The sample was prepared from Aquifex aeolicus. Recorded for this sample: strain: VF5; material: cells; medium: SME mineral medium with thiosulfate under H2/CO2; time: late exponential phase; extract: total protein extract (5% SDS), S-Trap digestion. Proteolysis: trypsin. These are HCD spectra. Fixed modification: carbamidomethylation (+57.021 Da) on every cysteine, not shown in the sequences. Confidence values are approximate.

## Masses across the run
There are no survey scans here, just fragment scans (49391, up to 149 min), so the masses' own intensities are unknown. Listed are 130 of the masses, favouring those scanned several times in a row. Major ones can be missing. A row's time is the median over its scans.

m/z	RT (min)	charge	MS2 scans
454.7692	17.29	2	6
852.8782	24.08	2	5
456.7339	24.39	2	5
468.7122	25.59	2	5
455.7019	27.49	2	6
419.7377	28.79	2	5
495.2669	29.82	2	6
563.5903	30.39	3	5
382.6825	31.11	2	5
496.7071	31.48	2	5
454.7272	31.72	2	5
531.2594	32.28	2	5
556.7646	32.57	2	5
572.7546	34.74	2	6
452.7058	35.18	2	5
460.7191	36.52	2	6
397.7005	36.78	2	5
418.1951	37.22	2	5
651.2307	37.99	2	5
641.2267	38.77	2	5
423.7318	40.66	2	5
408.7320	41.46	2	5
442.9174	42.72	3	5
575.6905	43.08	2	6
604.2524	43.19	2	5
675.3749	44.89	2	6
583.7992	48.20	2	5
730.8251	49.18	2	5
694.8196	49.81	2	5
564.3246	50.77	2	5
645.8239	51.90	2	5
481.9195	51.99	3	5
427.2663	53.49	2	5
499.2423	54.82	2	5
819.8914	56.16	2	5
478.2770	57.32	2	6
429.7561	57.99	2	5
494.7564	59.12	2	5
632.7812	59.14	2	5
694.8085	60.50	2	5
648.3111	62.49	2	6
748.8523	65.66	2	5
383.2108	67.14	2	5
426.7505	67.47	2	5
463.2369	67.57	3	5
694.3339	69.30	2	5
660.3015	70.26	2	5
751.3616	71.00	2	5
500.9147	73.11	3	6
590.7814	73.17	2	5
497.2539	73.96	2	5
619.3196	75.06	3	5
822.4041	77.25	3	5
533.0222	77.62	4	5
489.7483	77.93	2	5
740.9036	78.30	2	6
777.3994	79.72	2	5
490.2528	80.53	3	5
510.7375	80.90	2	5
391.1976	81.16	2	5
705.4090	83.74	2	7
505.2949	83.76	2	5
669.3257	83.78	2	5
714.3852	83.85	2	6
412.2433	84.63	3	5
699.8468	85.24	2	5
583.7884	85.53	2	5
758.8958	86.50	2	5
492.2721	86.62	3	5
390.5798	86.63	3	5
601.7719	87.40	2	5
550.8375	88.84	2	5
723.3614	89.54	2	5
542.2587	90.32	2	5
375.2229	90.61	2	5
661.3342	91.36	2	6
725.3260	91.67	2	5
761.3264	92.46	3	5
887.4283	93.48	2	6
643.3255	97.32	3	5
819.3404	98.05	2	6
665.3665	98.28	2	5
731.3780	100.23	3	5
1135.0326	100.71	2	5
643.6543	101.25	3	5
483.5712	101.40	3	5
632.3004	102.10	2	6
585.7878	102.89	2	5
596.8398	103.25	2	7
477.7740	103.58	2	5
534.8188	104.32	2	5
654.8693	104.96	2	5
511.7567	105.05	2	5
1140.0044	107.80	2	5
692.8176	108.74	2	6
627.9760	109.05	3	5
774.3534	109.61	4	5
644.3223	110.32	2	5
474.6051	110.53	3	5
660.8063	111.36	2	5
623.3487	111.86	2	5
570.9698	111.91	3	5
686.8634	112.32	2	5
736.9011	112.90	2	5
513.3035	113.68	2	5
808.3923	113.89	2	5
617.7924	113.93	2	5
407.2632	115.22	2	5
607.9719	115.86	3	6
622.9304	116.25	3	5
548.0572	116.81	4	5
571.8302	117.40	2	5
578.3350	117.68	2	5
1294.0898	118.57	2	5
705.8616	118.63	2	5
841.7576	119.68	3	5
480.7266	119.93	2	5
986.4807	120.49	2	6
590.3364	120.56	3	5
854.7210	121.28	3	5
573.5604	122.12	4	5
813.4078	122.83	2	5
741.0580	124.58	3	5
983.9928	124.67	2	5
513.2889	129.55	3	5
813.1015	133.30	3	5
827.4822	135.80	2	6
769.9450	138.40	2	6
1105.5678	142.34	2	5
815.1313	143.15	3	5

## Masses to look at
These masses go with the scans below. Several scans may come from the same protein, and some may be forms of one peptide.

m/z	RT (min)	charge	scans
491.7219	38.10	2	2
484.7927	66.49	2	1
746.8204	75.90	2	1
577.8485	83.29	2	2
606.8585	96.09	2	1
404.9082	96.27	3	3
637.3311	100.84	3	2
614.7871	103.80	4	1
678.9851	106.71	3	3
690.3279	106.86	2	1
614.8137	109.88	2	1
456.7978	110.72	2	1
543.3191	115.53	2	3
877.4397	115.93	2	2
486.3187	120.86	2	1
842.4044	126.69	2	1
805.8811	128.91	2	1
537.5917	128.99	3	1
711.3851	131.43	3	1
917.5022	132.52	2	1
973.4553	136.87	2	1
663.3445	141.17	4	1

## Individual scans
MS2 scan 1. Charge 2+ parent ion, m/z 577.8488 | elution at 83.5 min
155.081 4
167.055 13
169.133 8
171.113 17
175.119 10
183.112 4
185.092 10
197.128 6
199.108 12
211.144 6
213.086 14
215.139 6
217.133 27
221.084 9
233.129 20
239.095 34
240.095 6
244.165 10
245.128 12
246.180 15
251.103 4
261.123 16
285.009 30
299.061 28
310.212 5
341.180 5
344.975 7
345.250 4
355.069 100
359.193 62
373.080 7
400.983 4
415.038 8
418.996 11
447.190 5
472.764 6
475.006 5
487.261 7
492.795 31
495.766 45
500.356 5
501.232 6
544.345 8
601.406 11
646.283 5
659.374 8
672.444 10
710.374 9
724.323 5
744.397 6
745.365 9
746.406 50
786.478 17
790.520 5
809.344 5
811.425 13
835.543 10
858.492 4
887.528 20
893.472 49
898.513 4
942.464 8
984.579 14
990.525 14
Possible peptides:
#1 VAPTNATVLLR (very likely, 90%)
From: Transcriptional regulator (NifA family) (nifA, O66591)
Assigned peaks: 492.795 [y9^2+], 887.528 [y8], 171.113 [b2], 786.478 [y7], 984.579 [y9], 601.406 [y5], 175.119 [y1], 672.444 [y6], 500.356 [y4]
Likely interfering peptide: YPFSDAQVVK [z=2] - 246.180 [y2], 261.123 [b2], 345.250 [y3], 544.345 [y5], 659.374 [y6], 746.406 [y7], 809.344 [b7], 893.472 [y8], 990.525 [y9]

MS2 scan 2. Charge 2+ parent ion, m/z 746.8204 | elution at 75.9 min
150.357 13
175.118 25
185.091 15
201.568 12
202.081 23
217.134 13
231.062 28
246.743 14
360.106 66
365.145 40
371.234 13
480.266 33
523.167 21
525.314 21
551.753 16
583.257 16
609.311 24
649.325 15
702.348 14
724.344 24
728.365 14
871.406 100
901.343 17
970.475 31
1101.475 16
Possible peptides:
#1 DDEYVFDEPAHR (near certain, 99%)
From: Ribonuclease R (rnr, O67834)
Assigned peaks: 871.406 [y7], 360.106 [b3], 480.266 [y4], 970.475 [y8], 231.062 [b2], 175.118 [y1], 609.311 [y5], 724.344 [y6], 523.167 [b4]

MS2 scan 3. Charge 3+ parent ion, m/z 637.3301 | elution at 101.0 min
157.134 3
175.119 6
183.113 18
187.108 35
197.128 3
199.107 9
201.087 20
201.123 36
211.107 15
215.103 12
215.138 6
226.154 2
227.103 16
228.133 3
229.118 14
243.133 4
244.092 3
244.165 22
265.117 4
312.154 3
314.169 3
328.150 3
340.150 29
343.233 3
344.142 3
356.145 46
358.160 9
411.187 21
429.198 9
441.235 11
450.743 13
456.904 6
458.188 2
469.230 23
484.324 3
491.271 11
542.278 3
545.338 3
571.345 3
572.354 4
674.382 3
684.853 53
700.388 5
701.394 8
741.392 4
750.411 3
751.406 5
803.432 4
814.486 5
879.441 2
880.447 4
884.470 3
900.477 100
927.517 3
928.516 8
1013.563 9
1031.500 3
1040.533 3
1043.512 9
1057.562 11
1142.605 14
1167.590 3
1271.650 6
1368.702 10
Possible peptides:
#1 EVEAIPEEIPEEEIKR (near certain, 99%)
From: Ribonuclease R (rnr, O67834)
Assigned peaks: 900.477 [y7], 684.853 [y11^2+], 356.145 [internal-PEE], 201.123 [a2], 340.150 [b3-18], 469.230 [internal-IPEE], 411.187 [b4-18], 201.087 [internal-EA], 227.103 [internal-PE], 211.107 [b2-18], 229.118 [b2], 1142.605 [y9], 450.743 [y7^2+], 1368.702 [y11], 358.160 [b3], 1013.563 [y8], 199.107 [internal-PE-28], 429.198 [b4], 175.119 [y1], 215.138 [internal-EI-28], 1271.650 [y10], 803.432 [y6], 243.133 [internal-EI], 741.392 [y12^2+], 674.382 [y5], 545.338 [y4], 542.278 [b5], 314.169 [internal-EAI]
Likely interfering peptide: DVENLEVEVPK [z=2] - 215.103 [b2], 244.165 [y2], 343.233 [y3], 344.142 [b3], 458.188 [b4], 571.345 [y5], 700.388 [y6], 927.517 [y8]

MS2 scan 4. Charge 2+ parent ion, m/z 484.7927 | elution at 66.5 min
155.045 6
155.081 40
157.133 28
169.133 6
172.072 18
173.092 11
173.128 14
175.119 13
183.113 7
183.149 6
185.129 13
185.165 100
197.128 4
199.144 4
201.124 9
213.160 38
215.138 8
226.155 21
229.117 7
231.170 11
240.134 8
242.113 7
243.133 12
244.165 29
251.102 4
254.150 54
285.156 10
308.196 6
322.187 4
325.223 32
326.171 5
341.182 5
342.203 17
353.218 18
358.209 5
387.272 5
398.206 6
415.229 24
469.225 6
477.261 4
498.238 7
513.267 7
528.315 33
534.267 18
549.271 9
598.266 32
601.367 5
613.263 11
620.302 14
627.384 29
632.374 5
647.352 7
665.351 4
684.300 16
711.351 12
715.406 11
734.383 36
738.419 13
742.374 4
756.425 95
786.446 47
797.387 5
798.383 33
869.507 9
Possible peptides:
#1 VIEVLGNPK (near certain, 99%)
From: Ribonuclease R (rnr, O67834)
Assigned peaks: 185.165 [a2], 756.425 [y7], 213.160 [b2], 528.315 [y5], 627.384 [y6], 244.165 [y2], 415.229 [y4], 226.155 [y2-18], 342.203 [b3], 738.419 [y7-18], 285.156 [internal-LGN], 869.507 [y8], 398.206 [y4-17], 358.209 [y3], 341.182 [y3-17]

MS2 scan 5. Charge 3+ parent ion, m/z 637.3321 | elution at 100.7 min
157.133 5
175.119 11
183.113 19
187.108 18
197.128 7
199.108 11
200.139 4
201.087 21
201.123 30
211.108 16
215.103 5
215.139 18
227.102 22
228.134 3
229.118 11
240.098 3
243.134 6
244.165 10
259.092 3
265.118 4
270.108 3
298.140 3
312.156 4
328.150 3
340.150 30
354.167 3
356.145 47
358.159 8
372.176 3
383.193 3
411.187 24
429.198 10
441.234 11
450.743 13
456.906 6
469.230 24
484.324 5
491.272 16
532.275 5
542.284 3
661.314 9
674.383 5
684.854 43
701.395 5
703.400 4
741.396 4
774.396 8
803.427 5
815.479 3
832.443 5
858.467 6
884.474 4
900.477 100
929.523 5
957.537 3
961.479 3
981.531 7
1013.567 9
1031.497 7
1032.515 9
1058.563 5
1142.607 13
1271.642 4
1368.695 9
The same precursor as scan 3 and at about the same time. Recurring here: that scan's y7, y7^2+, y8, y9, y10, y11, y11^2+ and y12^2+.
Possible peptides:
#1 EVEAIPEEIPEEEIKR (near certain, 99%)
From: Ribonuclease R (rnr, O67834)
Assigned peaks: 900.477 [y7], 356.145 [internal-PEE], 684.854 [y11^2+], 340.150 [b3-18], 201.123 [a2], 469.230 [internal-IPEE], 411.187 [b4-18], 227.102 [internal-PE], 201.087 [internal-EA], 211.108 [b2-18], 1142.607 [y9], 450.743 [y7^2+], 199.108 [internal-PE-28], 175.119 [y1], 229.118 [b2], 429.198 [b4], 1013.567 [y8], 1368.695 [y11], 358.159 [b3], 803.427 [y6], 674.383 [y5], 1271.642 [y10], 741.396 [y12^2+], 200.139 [y3-17^2+], 542.284 [b5], 259.092 [internal-EE]
Likely interfering peptide: EIEQLEDELR [z=2] - 243.134 [b2], 372.176 [b3], 532.275 [y4], 661.314 [y5], 774.396 [y6], 1031.497 [y8]

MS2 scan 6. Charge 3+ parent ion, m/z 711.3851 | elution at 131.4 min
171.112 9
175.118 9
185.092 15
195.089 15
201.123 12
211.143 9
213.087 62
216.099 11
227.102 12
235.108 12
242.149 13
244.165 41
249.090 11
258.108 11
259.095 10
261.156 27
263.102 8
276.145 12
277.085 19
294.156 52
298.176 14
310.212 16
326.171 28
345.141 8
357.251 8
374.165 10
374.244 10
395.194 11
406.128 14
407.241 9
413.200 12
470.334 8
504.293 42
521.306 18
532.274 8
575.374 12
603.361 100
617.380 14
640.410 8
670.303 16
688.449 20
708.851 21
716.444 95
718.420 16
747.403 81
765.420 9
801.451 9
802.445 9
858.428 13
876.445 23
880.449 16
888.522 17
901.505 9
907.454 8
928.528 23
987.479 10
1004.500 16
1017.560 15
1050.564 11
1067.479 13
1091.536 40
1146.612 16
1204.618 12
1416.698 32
Possible peptides:
#1 HGVPIVIPDISQEPEFLNK (near certain, 99%)
From: Transcriptional regulator (NifA family) (nifA, O66591)
Assigned peaks: 603.361 [b6], 716.444 [b7], 747.403 [y6], 213.087 [internal-PD], 294.156 [b3], 504.293 [b5], 1091.536 [y9], 1416.698 [y12], 326.171 [internal-IPD], 261.156 [y2], 928.528 [b9], 876.445 [y7], 708.851 [y12^2+], 688.449 [a7], 521.306 [y4], 670.303 [internal-PDISQE], 310.212 [internal-VPI], 1004.500 [y8], 195.089 [b2], 185.092 [internal-PD-28], 858.428 [y7-18], 276.145 [b3-18], 413.200 [internal-PDIS], 1204.618 [y10], 201.123 [internal-IS], 227.102 [internal-EP], 258.108 [internal-QE], 216.099 [internal-SQ], 987.479 [y8-17], 211.143 [internal-PI], 345.141 [internal-SQE]

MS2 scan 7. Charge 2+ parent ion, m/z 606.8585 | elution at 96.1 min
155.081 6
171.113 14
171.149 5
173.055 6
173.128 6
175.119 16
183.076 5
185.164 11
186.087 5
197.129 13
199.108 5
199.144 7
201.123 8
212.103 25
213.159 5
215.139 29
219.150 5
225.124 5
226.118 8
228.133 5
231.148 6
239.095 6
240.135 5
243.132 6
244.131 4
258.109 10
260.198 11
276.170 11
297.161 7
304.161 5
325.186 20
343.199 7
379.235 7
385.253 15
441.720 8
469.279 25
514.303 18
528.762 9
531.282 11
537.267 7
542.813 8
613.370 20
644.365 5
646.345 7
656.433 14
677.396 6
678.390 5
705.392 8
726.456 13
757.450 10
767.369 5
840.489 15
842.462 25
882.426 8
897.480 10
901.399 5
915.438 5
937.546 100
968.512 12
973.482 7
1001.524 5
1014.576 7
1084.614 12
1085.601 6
Possible peptides:
#1 KFPNLVEPLR (near certain, 99%)
From: Ribonuclease R (rnr, O67834)
Assigned peaks: 937.546 [y8], 469.279 [y8^2+], 613.370 [y5], 325.186 [internal-PNL], 514.303 [y4], 175.119 [y1], 840.489 [y7], 385.253 [y3], 726.456 [y6], 1084.614 [y9], 276.170 [b2], 542.813 [y9^2+]

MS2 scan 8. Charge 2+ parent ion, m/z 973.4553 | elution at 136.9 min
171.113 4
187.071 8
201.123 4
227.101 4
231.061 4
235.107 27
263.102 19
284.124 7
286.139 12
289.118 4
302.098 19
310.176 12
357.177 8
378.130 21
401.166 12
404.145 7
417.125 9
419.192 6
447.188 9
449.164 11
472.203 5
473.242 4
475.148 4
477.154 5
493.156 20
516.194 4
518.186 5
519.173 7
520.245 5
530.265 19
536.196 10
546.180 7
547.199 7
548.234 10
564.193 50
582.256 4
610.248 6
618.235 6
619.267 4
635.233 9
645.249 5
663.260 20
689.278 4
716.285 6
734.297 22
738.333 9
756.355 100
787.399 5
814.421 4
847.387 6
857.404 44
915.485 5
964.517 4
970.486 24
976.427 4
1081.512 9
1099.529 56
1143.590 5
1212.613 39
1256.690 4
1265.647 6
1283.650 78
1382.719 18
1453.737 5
Possible peptides:
#1 DFDDAVAIELTPEGYYK (near certain, 99%)
From: Ribonuclease R (rnr, O67834)
Assigned peaks: 756.355 [y6], 1283.650 [y11], 1099.529 [y9], 564.193 [b5], 857.404 [y7], 1212.613 [y10], 235.107 [a2], 970.486 [y8], 734.297 [b7], 378.130 [b3], 663.260 [b6], 493.156 [b4], 530.265 [y4], 263.102 [b2], 302.098 [internal-DDA], 1382.719 [y12], 286.139 [internal-DAV], 310.176 [y2], 401.166 [internal-DDAV], 449.164 [internal-FDDA], 536.196 [a5], 1081.512 [y9-18], 447.188 [internal-PEGY], 187.071 [internal-DA], 357.177 [internal-DAVA], 546.180 [b5-18], 284.124 [internal-PEG], 610.248 [internal-PEGYY], 847.387 [b8], 716.285 [b7-18], 1265.647 [y11-18], 645.249 [b6-18], 976.427 [b9], 473.242 [y3], 171.113 [internal-AV], 227.101 [internal-PE], 231.061 [internal-DD], 475.148 [b4-18]

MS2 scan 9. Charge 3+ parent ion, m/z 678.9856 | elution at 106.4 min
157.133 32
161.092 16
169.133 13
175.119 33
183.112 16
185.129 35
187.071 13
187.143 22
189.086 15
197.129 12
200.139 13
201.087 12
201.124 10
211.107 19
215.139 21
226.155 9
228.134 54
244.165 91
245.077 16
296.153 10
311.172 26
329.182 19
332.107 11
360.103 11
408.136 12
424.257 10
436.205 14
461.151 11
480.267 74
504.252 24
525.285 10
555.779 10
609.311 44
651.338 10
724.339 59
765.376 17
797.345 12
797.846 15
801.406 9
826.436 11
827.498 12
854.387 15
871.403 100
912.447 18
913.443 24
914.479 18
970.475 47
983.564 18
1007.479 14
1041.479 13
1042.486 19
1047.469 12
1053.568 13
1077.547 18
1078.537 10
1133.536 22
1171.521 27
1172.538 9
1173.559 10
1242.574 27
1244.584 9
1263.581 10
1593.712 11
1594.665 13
Against scan 2, the neutral mass is about 542.31 Da heavier. The peaks in common include that scan's y1, y4, y5, y6, y7 and y8.
Possible peptides:
#1 INTLTDDEYVFDEPAHR (near certain, 99%)
From: Ribonuclease R (rnr, O67834)
Assigned peaks: 871.403 [y7], 480.267 [y4], 724.339 [y6], 228.134 [b2], 970.475 [y8], 609.311 [y5], 175.119 [y1], 311.172 [b3-18], 187.143 [internal-TL-28], 1133.536 [y9], 215.139 [internal-TL], 329.182 [b3], 211.107 [b2-17], 245.077 [internal-DE], 797.846 [y13^2+ 13C], 854.387 [y7-17], 436.205 [y7^2+], 200.139 [a2], 1047.469 [b9-18], 797.345 [y13^2+], 197.129 [internal-TL-18], 461.151 [internal-TDDE], 360.103 [internal-DDE], 332.107 [internal-TDD], 296.153 [y5-18^2+], 424.257 [b4-18], 1244.584 [y10-18]

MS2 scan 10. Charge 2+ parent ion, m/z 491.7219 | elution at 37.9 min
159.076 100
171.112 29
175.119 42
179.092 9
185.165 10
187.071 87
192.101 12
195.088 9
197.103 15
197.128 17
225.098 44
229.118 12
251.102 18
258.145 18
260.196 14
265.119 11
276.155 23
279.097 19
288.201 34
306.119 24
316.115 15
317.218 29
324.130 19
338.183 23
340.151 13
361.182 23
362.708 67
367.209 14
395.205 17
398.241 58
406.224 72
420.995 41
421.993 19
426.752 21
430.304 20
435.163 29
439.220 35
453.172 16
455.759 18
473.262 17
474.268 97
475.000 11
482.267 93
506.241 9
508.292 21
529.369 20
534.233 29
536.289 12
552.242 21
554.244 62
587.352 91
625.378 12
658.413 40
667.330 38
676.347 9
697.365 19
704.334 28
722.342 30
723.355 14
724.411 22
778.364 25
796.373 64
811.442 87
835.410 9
Possible peptides:
#1 GEEIDYEK (near certain, 99%)
From: Ribonuclease R (rnr, O67834)
Assigned peaks: 159.076 [a2], 187.071 [b2], 796.373 [y6], 554.244 [y4], 667.330 [y5], 439.220 [y3], 778.364 [y6-18], 276.155 [y2], 258.145 [y2-18], 316.115 [b3]
Likely interfering peptide: EGHEVIGIK [z=2] - 260.196 [y2], 317.218 [y3], 324.130 [b3], 430.304 [y4], 453.172 [b4], 529.369 [y5], 552.242 [b5], 658.413 [y6], 722.342 [b7]

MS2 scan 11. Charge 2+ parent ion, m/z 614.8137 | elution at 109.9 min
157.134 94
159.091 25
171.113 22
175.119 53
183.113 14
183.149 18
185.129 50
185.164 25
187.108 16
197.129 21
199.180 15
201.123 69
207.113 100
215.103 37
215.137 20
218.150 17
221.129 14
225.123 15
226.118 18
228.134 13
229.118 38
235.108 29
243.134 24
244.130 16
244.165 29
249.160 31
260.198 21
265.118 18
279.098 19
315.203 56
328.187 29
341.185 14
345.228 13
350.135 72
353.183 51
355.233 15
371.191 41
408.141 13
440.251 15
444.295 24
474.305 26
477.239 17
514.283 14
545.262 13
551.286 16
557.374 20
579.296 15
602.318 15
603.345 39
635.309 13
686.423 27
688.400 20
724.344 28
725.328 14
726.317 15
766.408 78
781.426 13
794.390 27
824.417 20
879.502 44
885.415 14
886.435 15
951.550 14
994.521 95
Possible peptides:
#1 AYDIYESVIR (near certain, 99%)
From: Ribonuclease R (rnr, O67834)
Assigned peaks: 207.113 [a2], 994.521 [y8], 766.408 [y6], 350.135 [b3], 175.119 [y1], 879.502 [y7], 603.345 [y5], 235.108 [b2], 474.305 [y4], 440.251 [y7^2+], 579.296 [y9^2+]

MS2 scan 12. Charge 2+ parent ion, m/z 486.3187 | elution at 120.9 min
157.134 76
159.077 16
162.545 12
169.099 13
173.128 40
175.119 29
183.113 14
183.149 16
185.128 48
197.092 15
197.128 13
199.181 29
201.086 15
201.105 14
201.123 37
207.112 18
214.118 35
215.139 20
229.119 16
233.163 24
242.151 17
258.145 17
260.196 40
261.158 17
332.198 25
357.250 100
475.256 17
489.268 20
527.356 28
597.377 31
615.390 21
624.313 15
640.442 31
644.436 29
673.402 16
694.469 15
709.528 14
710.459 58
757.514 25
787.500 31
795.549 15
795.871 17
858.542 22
Possible peptides:
#1 IAFIAVPIK (near certain, 99%)
From: Transcriptional regulator (NifA family) (nifA, O66591)
Assigned peaks: 357.250 [y3], 157.134 [a2], 185.128 [b2], 260.196 [y2], 640.442 [y6], 597.377 [b6-18], 787.500 [y7], 527.356 [y5], 332.198 [b3], 233.163 [internal-FI-28], 858.542 [y8], 615.390 [b6], 261.158 [internal-FI], 197.128 [internal-VP]

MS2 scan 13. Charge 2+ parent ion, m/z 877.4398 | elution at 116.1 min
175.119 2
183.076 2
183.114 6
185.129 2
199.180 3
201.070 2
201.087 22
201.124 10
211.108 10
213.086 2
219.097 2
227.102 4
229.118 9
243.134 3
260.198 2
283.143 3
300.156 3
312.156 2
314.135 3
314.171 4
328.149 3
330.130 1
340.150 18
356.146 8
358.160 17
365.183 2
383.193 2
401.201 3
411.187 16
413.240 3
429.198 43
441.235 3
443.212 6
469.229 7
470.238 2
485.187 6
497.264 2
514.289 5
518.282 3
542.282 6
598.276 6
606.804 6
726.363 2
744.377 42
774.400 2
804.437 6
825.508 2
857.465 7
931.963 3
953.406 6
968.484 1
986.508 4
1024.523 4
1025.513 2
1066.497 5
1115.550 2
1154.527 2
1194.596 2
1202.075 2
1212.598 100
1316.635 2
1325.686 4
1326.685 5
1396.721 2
Relative to scan 3, the neutral mass is about 156.10 Da lighter. The peaks in common include that scan's b2, b3, b4 and b5. Shifted by that mass: that scan's y5 to 518.282 (y4 here), y7 to 744.377 (y6 here), y8 to 857.465 (y7 here), y9 to 986.508 (y8 here), y10 to 1115.550 (y9 here).
Possible peptides:
#1 EVEAIPEEIPEEEIK (near certain, 99%)
From: Ribonuclease R (rnr, O67834)
Assigned peaks: 1212.598 [y10], 429.198 [b4], 744.377 [y6], 201.087 [internal-EA], 340.150 [b3-18], 358.160 [b3], 411.187 [b4-18], 201.124 [a2], 211.108 [b2-18], 229.118 [b2], 356.146 [internal-PEE], 469.229 [internal-IPEE], 857.465 [y7], 542.282 [b5], 606.804 [y10^2+], 485.187 [internal-PEEE], 598.276 [internal-PEEEI], 514.289 [a5], 1326.685 [y11 13C], 1325.686 [y11], 227.102 [internal-PE], 314.171 [internal-EAI], 986.508 [y8], 413.240 [internal-VEAI], 243.134 [internal-EI], 300.156 [internal-VEA], 518.282 [y4], 401.201 [a4], 1194.596 [y10-18], 1115.550 [y9], 260.198 [y2], 1396.721 [y12], 185.129 [internal-AI], 726.363 [y6-18], 183.076 [internal-EA-18]

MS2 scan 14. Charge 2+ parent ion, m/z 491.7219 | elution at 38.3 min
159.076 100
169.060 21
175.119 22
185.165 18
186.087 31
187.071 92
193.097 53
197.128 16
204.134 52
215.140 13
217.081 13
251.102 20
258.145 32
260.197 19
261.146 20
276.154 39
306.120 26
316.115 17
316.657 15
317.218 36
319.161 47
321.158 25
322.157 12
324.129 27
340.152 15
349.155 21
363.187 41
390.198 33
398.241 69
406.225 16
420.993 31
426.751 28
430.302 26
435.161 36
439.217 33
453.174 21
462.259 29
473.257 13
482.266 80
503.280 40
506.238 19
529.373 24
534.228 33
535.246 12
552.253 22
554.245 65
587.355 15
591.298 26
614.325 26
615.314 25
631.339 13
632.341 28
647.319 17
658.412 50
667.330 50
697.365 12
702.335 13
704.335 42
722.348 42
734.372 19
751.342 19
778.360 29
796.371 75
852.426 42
Same precursor as scan 10 and at about the same time. Shared peaks include scan 10's b2, b3, y2, y3, y4, y5 and y6.
Possible peptides:
#1 GEEIDYEK (near certain, 99%)
From: Ribonuclease R (rnr, O67834)
Assigned peaks: 159.076 [a2], 187.071 [b2], 796.371 [y6], 554.245 [y4], 667.330 [y5], 276.154 [y2], 439.217 [y3], 258.145 [y2-18], 778.360 [y6-18], 169.060 [b2-18], 316.115 [b3]
Likely interfering peptide: EGHEVIGIK [z=2] - 260.197 [y2], 317.218 [y3], 324.129 [b3], 430.302 [y4], 453.174 [b4], 529.373 [y5], 658.412 [y6], 722.348 [b7]

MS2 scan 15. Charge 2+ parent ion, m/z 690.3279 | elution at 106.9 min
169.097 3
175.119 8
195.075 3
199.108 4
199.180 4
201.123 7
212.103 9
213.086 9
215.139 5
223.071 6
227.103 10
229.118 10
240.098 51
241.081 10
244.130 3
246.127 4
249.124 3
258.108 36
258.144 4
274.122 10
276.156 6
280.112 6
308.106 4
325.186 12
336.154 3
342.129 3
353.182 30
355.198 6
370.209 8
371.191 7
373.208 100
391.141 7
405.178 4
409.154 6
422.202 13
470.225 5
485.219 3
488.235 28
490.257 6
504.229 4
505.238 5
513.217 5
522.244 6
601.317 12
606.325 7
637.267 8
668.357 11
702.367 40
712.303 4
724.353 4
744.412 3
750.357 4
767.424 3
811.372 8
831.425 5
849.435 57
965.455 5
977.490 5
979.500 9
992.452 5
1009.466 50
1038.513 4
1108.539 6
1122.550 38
Possible peptides:
#1 EQLCFTIDPEK (near certain, 99%)
From: Ribonuclease R (rnr, O67834)
Assigned peaks: 373.208 [y3], 849.435 [y7], 240.098 [b2-18], 1009.466 [y8], 702.367 [y6], 1122.550 [y9], 258.108 [b2], 353.182 [b3-18], 488.235 [y4], 601.317 [y5], 274.122 [internal-LC], 241.081 [b2-17], 227.103 [internal-PE], 229.118 [internal-ID], 213.086 [internal-DP], 391.141 [internal-CFT-18], 371.191 [b3], 201.123 [internal-ID-28], 276.156 [y2], 355.198 [y3-18], 280.112 [internal-CF-28], 409.154 [internal-CFT], 505.238 [y8^2+], 831.425 [y7-18], 513.217 [b4-18], 215.139 [internal-TI], 470.225 [y4-18], 308.106 [internal-CF], 258.144 [y2-18], 199.108 [internal-PE-28], 246.127 [internal-LC-28], 342.129 [internal-DPE], 249.124 [internal-FT]

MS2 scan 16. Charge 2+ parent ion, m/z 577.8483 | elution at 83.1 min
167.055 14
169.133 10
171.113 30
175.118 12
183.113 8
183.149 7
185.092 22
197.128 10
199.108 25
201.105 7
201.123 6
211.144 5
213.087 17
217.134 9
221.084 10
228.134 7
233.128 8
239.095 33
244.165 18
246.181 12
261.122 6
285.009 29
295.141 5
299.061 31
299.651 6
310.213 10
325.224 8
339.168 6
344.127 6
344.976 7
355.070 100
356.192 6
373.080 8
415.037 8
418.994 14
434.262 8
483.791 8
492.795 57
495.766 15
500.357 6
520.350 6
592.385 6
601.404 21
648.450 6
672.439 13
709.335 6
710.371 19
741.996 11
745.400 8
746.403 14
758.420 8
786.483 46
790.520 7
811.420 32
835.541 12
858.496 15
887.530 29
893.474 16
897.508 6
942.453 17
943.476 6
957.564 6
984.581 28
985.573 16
The same precursor as scan 1 and at about the same time. The peaks in common include that scan's y1, y4, y5, y6, y7, y8, y9 and y9^2+.
Possible peptides:
#1 VAPTNATVLLR (near certain, 99%)
From: Transcriptional regulator (NifA family) (nifA, O66591)
Assigned peaks: 492.795 [y9^2+], 786.483 [y7], 171.113 [b2], 887.530 [y8], 984.581 [y9], 601.404 [y5], 672.439 [y6], 175.118 [y1], 483.791 [y9-18^2+], 500.357 [y4]

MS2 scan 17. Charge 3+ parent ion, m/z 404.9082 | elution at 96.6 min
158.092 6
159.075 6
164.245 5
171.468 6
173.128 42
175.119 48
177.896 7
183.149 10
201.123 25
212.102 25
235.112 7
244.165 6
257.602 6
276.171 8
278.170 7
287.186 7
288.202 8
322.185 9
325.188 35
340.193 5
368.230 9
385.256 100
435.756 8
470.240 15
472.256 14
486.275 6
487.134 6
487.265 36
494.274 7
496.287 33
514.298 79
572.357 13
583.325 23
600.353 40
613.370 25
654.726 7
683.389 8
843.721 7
Same neutral mass as scan 7, at another charge. Recurring here: scan 7's b2, y1, y3, y4 and y5.
Possible peptides:
#1 KFPNLVEPLR (near certain, 99%)
From: Ribonuclease R (rnr, O67834)
Assigned peaks: 385.256 [y3], 514.298 [y4], 175.119 [y1], 600.353 [b5], 487.265 [b4], 325.188 [internal-PNL], 496.287 [y4-18], 613.370 [y5], 212.102 [internal-PN], 583.325 [b5-17], 470.240 [b4-17], 472.256 [internal-FPNL], 572.357 [a5], 368.230 [y3-17], 276.171 [b2], 288.202 [y2], 158.092 [y1-17]

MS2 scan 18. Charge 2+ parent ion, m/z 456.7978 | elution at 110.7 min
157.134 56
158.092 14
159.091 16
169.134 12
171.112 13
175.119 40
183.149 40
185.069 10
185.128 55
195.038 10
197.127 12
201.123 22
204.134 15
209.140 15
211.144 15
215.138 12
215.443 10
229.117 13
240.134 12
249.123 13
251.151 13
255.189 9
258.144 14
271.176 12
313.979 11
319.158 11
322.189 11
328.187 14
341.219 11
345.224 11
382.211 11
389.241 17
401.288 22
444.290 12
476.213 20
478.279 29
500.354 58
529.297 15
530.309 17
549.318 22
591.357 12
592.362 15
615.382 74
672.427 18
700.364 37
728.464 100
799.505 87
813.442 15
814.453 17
Possible peptides:
#1 IAIDVIIR (near certain, 99%)
From: Ribonuclease R (rnr, O67834)
Assigned peaks: 728.464 [y6], 799.505 [y7], 615.382 [y5], 500.354 [y4], 157.134 [a2], 185.128 [b2], 175.119 [y1], 201.123 [internal-ID-28], 401.288 [y3], 158.092 [y1-17], 328.187 [internal-IDV], 229.117 [internal-ID], 271.176 [y2-17]

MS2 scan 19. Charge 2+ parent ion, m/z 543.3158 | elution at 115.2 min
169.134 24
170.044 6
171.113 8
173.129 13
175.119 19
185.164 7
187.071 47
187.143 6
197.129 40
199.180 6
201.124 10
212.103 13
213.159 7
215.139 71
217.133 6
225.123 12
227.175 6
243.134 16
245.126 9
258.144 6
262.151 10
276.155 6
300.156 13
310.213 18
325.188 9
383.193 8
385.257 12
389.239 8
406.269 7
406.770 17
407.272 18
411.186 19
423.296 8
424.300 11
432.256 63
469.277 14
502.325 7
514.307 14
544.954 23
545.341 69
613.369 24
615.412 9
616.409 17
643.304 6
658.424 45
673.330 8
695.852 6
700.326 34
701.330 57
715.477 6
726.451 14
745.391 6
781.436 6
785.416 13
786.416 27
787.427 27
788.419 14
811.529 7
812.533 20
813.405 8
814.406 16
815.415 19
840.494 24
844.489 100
Possible peptides:
#1 FPNLVEPLR as its M+1 isotope (very likely, 90%)
From: Ribonuclease R (rnr, O67834)
Assigned peaks: 840.494 [y7], 613.369 [y5], 175.119 [y1], 726.451 [y6], 469.277 [y8^2+], 385.257 [y3], 245.126 [b2], 217.133 [a2]

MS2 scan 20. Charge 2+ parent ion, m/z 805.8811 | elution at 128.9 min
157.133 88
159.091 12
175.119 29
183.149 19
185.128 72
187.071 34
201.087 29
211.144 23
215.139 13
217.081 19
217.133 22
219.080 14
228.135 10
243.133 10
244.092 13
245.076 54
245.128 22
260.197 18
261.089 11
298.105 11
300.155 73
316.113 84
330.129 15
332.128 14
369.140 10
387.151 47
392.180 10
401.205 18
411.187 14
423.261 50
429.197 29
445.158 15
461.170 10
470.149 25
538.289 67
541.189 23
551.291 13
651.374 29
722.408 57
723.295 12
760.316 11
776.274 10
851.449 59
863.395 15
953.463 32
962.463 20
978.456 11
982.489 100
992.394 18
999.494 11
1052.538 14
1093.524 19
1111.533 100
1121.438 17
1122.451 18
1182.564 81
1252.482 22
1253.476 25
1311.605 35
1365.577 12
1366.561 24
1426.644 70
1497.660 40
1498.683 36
Possible peptides:
#1 IADEAEMEAIDYLK (near certain, 99%)
From: Ribonuclease R (rnr, O67834)
Assigned peaks: 1111.533 [y9], 982.489 [y8], 157.133 [a2], 316.113 [internal-ADE], 1182.564 [y10], 300.155 [b3], 185.128 [b2], 1426.644 [y12], 538.289 [y4], 851.449 [y7], 722.408 [y6], 245.076 [internal-DE], 423.261 [y3], 387.151 [internal-ADEA], 1497.660 [y13], 1311.605 [y11], 187.071 [internal-AD], 429.197 [b4], 201.087 [internal-EA], 651.374 [y5], 217.081 [internal-DE-28], 1093.524 [y9-18], 401.205 [a4], 260.197 [y2], 330.129 [internal-EAE], 445.158 [internal-DEAE], 332.128 [internal-AEM], 411.187 [b4-18], 298.105 [internal-ADE-18], 760.316 [b7], 261.089 [internal-EM], 461.170 [internal-EAEM], 392.180 [internal-IDY]

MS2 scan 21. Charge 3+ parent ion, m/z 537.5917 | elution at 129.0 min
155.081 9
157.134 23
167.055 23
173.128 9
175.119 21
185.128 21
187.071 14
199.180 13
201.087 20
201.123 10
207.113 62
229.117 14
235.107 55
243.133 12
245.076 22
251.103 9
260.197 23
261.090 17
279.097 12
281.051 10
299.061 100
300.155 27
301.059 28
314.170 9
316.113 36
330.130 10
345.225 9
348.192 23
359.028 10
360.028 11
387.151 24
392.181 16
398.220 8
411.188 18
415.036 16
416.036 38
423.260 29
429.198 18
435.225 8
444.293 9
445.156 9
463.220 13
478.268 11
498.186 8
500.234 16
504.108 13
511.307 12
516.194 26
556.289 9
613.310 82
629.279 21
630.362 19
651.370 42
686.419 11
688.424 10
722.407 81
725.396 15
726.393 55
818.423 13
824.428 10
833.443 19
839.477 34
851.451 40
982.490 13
Same neutral mass as scan 20, at another charge and at about the same time. Recurring here: that scan's b3, b4, y2, y3, y5, y6, y7 and y8.
Possible peptides:
#1 IADEAEMEAIDYLK (near certain, 99%)
From: Ribonuclease R (rnr, O67834)
Assigned peaks: 722.407 [y6], 651.370 [y5], 851.451 [y7], 316.113 [internal-ADE], 423.260 [y3], 300.155 [b3], 387.151 [internal-ADEA], 260.197 [y2], 157.134 [a2], 185.128 [b2], 629.279 [b6], 833.443 [y7-18], 411.188 [b4-18], 429.198 [b4], 500.234 [b5], 392.181 [internal-IDY], 982.490 [y8], 463.220 [internal-AIDY], 330.130 [internal-EAE], 314.170 [internal-EAI], 445.156 [internal-DEAE]

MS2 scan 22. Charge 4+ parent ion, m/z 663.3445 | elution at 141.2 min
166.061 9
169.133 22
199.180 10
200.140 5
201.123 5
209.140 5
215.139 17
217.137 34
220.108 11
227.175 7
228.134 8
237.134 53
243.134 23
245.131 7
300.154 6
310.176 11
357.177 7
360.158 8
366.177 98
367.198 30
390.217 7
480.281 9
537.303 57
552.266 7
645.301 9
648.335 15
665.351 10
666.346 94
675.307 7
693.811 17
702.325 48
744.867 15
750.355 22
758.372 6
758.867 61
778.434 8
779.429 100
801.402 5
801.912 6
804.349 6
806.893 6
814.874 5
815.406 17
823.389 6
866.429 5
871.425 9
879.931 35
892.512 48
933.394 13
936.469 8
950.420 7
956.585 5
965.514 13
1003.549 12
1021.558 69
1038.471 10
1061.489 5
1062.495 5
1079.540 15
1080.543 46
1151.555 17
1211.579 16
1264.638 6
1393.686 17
Possible peptides:
#1 VHEPPDEEKVENLLEILEGLGYK (near certain, 99%)
From: Ribonuclease R (rnr, O67834)
Assigned peaks: 779.429 [y7], 366.177 [b3], 666.346 [y6], 1021.558 [y9], 758.867 [b13^2+], 537.303 [y5], 237.134 [b2], 702.325 [b12^2+], 892.512 [y8], 879.931 [b15^2+], 367.198 [y3], 243.134 [internal-LE], 750.355 [b13-17^2+], 215.139 [internal-LE-28], 815.406 [b14^2+], 693.811 [b12-17^2+], 648.335 [y6-18], 933.394 [b8], 1003.549 [y9-18], 310.176 [y2], 199.180 [internal-LL-28], 645.301 [b11^2+], 871.425 [b15-17^2+], 480.281 [y4], 936.469 [b16^2+], 228.134 [internal-NL], 357.177 [internal-ENL], 227.175 [internal-LL], 390.217 [y7^2+], 675.307 [b6], 806.893 [b14-17^2+], 300.154 [internal-LEG], 804.349 [b7], 200.140 [internal-NL-28], 209.140 [a2], 1062.495 [b9 13C], 1061.489 [b9]

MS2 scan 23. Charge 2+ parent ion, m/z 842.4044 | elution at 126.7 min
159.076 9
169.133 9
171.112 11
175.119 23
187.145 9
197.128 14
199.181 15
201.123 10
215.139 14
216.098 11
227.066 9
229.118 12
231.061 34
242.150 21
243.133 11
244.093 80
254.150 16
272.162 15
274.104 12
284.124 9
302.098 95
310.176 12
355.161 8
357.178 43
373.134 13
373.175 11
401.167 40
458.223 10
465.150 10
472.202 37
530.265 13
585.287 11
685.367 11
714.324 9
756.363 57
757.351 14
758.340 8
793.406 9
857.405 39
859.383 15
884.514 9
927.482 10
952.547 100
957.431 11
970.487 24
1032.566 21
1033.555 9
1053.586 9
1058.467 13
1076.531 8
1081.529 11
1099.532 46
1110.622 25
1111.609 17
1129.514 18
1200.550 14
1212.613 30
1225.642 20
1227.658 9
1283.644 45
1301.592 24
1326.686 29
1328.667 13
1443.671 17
Against scan 8, the neutral mass is about 262.10 Da lighter. Shared peaks include scan 8's y2, y4, y6, y7, y8, y9, y10 and y11. Shifted by that mass: that scan's b4 to 231.061 (b2 here), b5 to 302.098 (b3 here), b6 to 401.167 (b4 here), b7 to 472.202 (b5 here), b8 to 585.287 (b6 here).
Possible peptides:
#1 DDAVAIELTPEGYYK (very likely, 90%)
From: Ribonuclease R (rnr, O67834)
Assigned peaks: 302.098 [b3], 756.363 [y6], 1099.532 [y9], 1283.644 [y11], 357.178 [internal-DAVA], 401.167 [b4], 857.405 [y7], 472.202 [b5], 231.061 [b2], 1212.613 [y10], 970.487 [y8], 242.150 [internal-AVA], 530.265 [y4], 310.176 [y2], 274.104 [a3], 585.287 [b6], 1081.529 [y9-18], 714.324 [b7], 284.124 [internal-PEG]

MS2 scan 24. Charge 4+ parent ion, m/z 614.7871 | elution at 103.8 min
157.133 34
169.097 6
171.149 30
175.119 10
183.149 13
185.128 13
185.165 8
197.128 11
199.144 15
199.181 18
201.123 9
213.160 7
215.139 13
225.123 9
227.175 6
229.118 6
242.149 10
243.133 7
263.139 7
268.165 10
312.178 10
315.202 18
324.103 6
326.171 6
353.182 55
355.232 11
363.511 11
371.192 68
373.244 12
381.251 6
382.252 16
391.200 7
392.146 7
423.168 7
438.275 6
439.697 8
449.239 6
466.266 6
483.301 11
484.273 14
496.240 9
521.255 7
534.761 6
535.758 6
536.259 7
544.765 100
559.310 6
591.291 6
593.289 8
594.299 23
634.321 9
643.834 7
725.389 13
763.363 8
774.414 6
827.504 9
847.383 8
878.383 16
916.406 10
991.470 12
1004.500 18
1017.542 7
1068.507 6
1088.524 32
Possible peptides:
#1 VVFEDEQCYVVPLDENAHHR (near certain, 99%)
From: Ribonuclease R (rnr, O67834)
Assigned peaks: 544.765 [y9^2+], 1088.524 [y9], 171.149 [a2], 594.299 [y10^2+], 878.383 [y7], 199.144 [b2], 991.470 [y8], 363.511 [y9^3+], 175.119 [y1], 312.178 [y2], 225.123 [y3^2+], 496.240 [y8^2+], 634.321 [y5], 763.363 [y6], 847.383 [b7], 439.697 [y7^2+], 423.168 [internal-CYV], 536.259 [y9-18^2+ 13C], 643.834 [y11^2+], 392.146 [internal-FED], 326.171 [internal-PLD], 449.239 [y3], 535.758 [y9-18^2+]

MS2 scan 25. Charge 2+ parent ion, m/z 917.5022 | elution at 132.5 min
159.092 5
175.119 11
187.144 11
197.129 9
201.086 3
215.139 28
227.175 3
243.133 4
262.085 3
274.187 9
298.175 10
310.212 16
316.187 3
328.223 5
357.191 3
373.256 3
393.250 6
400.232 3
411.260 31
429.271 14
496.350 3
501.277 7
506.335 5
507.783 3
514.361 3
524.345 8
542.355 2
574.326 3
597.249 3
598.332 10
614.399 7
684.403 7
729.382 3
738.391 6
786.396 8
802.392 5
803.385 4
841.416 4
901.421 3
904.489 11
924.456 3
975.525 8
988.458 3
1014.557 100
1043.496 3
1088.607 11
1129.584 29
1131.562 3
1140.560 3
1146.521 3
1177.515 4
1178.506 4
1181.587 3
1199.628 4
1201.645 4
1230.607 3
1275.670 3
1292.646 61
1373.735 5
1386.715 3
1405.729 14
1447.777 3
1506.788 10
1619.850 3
Possible peptides:
#1 LTLTIYDPSTDQIVVR (near certain, 99%)
From: Transcriptional regulator (NifA family) (nifA, O66591)
Assigned peaks: 1014.557 [y9], 1292.646 [y11], 411.260 [b4-18], 1129.584 [y10], 215.139 [b2], 310.212 [b3-18], 1405.729 [y12], 429.271 [b4], 187.144 [a2], 175.119 [y1], 1506.788 [y13], 298.175 [internal-TLT-18], 197.129 [b2-18], 274.187 [y2], 524.345 [b5-18], 614.399 [y5], 328.223 [b3], 507.783 [y9^2+], 316.187 [internal-TLT], 514.361 [a5], 373.256 [y3], 1619.850 [y14], 542.355 [b5]

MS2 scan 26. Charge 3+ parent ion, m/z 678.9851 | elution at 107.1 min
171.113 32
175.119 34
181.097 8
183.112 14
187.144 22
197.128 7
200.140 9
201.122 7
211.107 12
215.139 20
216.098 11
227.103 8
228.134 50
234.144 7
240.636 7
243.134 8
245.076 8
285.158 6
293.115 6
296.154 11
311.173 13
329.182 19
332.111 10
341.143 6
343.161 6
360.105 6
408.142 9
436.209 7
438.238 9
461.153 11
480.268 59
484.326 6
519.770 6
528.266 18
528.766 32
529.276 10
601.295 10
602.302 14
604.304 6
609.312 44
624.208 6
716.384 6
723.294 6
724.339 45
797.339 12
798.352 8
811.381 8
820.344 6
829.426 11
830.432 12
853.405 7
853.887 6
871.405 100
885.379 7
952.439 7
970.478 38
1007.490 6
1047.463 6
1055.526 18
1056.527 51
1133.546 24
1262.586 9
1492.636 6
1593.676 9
Same precursor as scan 9. Recurring here: that scan's y4, y5, y6, y7, y7^2+, y8, y9 and y13^2+.
Possible peptides:
#1 INTLTDDEYVFDEPAHR (near certain, 99%)
From: Ribonuclease R (rnr, O67834)
Assigned peaks: 871.405 [y7], 480.268 [y4], 228.134 [b2], 724.339 [y6], 609.312 [y5], 970.478 [y8], 175.119 [y1], 1133.546 [y9], 187.144 [internal-TL-28], 215.139 [internal-TL], 329.182 [b3], 311.173 [b3-18], 797.339 [y13^2+], 211.107 [b2-17], 461.153 [internal-TDDE], 296.154 [y5-18^2+], 216.098 [internal-NT], 332.111 [internal-TDD], 1593.676 [y13], 1262.586 [y10], 200.140 [a2], 408.142 [internal-DEY], 245.076 [internal-DE], 227.103 [internal-EP], 436.209 [y7^2+], 952.439 [y16-18^2+], 240.636 [y4^2+], 853.405 [y7-18], 885.379 [b8-17], 197.128 [internal-TL-18], 853.887 [y14^2+], 1047.463 [b9-18], 1492.636 [y12], 293.115 [internal-EY], 360.105 [internal-DDE]

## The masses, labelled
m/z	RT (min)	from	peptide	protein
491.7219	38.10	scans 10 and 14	GEEIDYEK	rnr
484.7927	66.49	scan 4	VIEVLGNPK	rnr
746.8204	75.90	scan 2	DDEYVFDEPAHR	rnr
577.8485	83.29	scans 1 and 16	VAPTNATVLLR	nifA
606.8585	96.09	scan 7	KFPNLVEPLR	rnr
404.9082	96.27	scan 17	KFPNLVEPLR	rnr
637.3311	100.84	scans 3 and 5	EVEAIPEEIPEEEIKR	rnr
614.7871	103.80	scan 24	VVFEDEQCYVVPLDENAHHR	rnr
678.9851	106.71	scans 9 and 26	INTLTDDEYVFDEPAHR	rnr
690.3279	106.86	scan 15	EQLCFTIDPEK	rnr
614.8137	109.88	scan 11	AYDIYESVIR	rnr
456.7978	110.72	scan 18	IAIDVIIR	rnr
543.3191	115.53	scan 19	FPNLVEPLR as its M+1 isotope	rnr
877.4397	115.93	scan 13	EVEAIPEEIPEEEIK	rnr
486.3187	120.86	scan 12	IAFIAVPIK	nifA
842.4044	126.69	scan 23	DDAVAIELTPEGYYK	rnr
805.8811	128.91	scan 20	IADEAEMEAIDYLK	rnr
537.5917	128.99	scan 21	IADEAEMEAIDYLK	rnr
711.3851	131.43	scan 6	HGVPIVIPDISQEPEFLNK	nifA
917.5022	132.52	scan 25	LTLTIYDPSTDQIVVR	nifA
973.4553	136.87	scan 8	DFDDAVAIELTPEGYYK	rnr
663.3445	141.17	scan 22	VHEPPDEEKVENLLEILEGLGYK	rnr

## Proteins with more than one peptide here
- Scans 1, 6, 12, 16 and 25: 4 peptides of Transcriptional regulator (NifA family) (nifA, O66591). These scans cover residues 43-58, 83-101, 112-120 and 212-222 of its 506 residues.
- Scans 2, 3, 4, 5, 7, 8, 9, 10, 11, 13, 14, 15, 17, 18, 19, 20, 21, 22, 23, 24 and 26: 16 peptides of Ribonuclease R (rnr, O67834). These scans cover residues 136-155, 190-198, 202-209, 224-239, 245-255, 258-274, 347-356, 379-388, 465-487, 568-575, 593-606 and 645-661 of its 705 residues.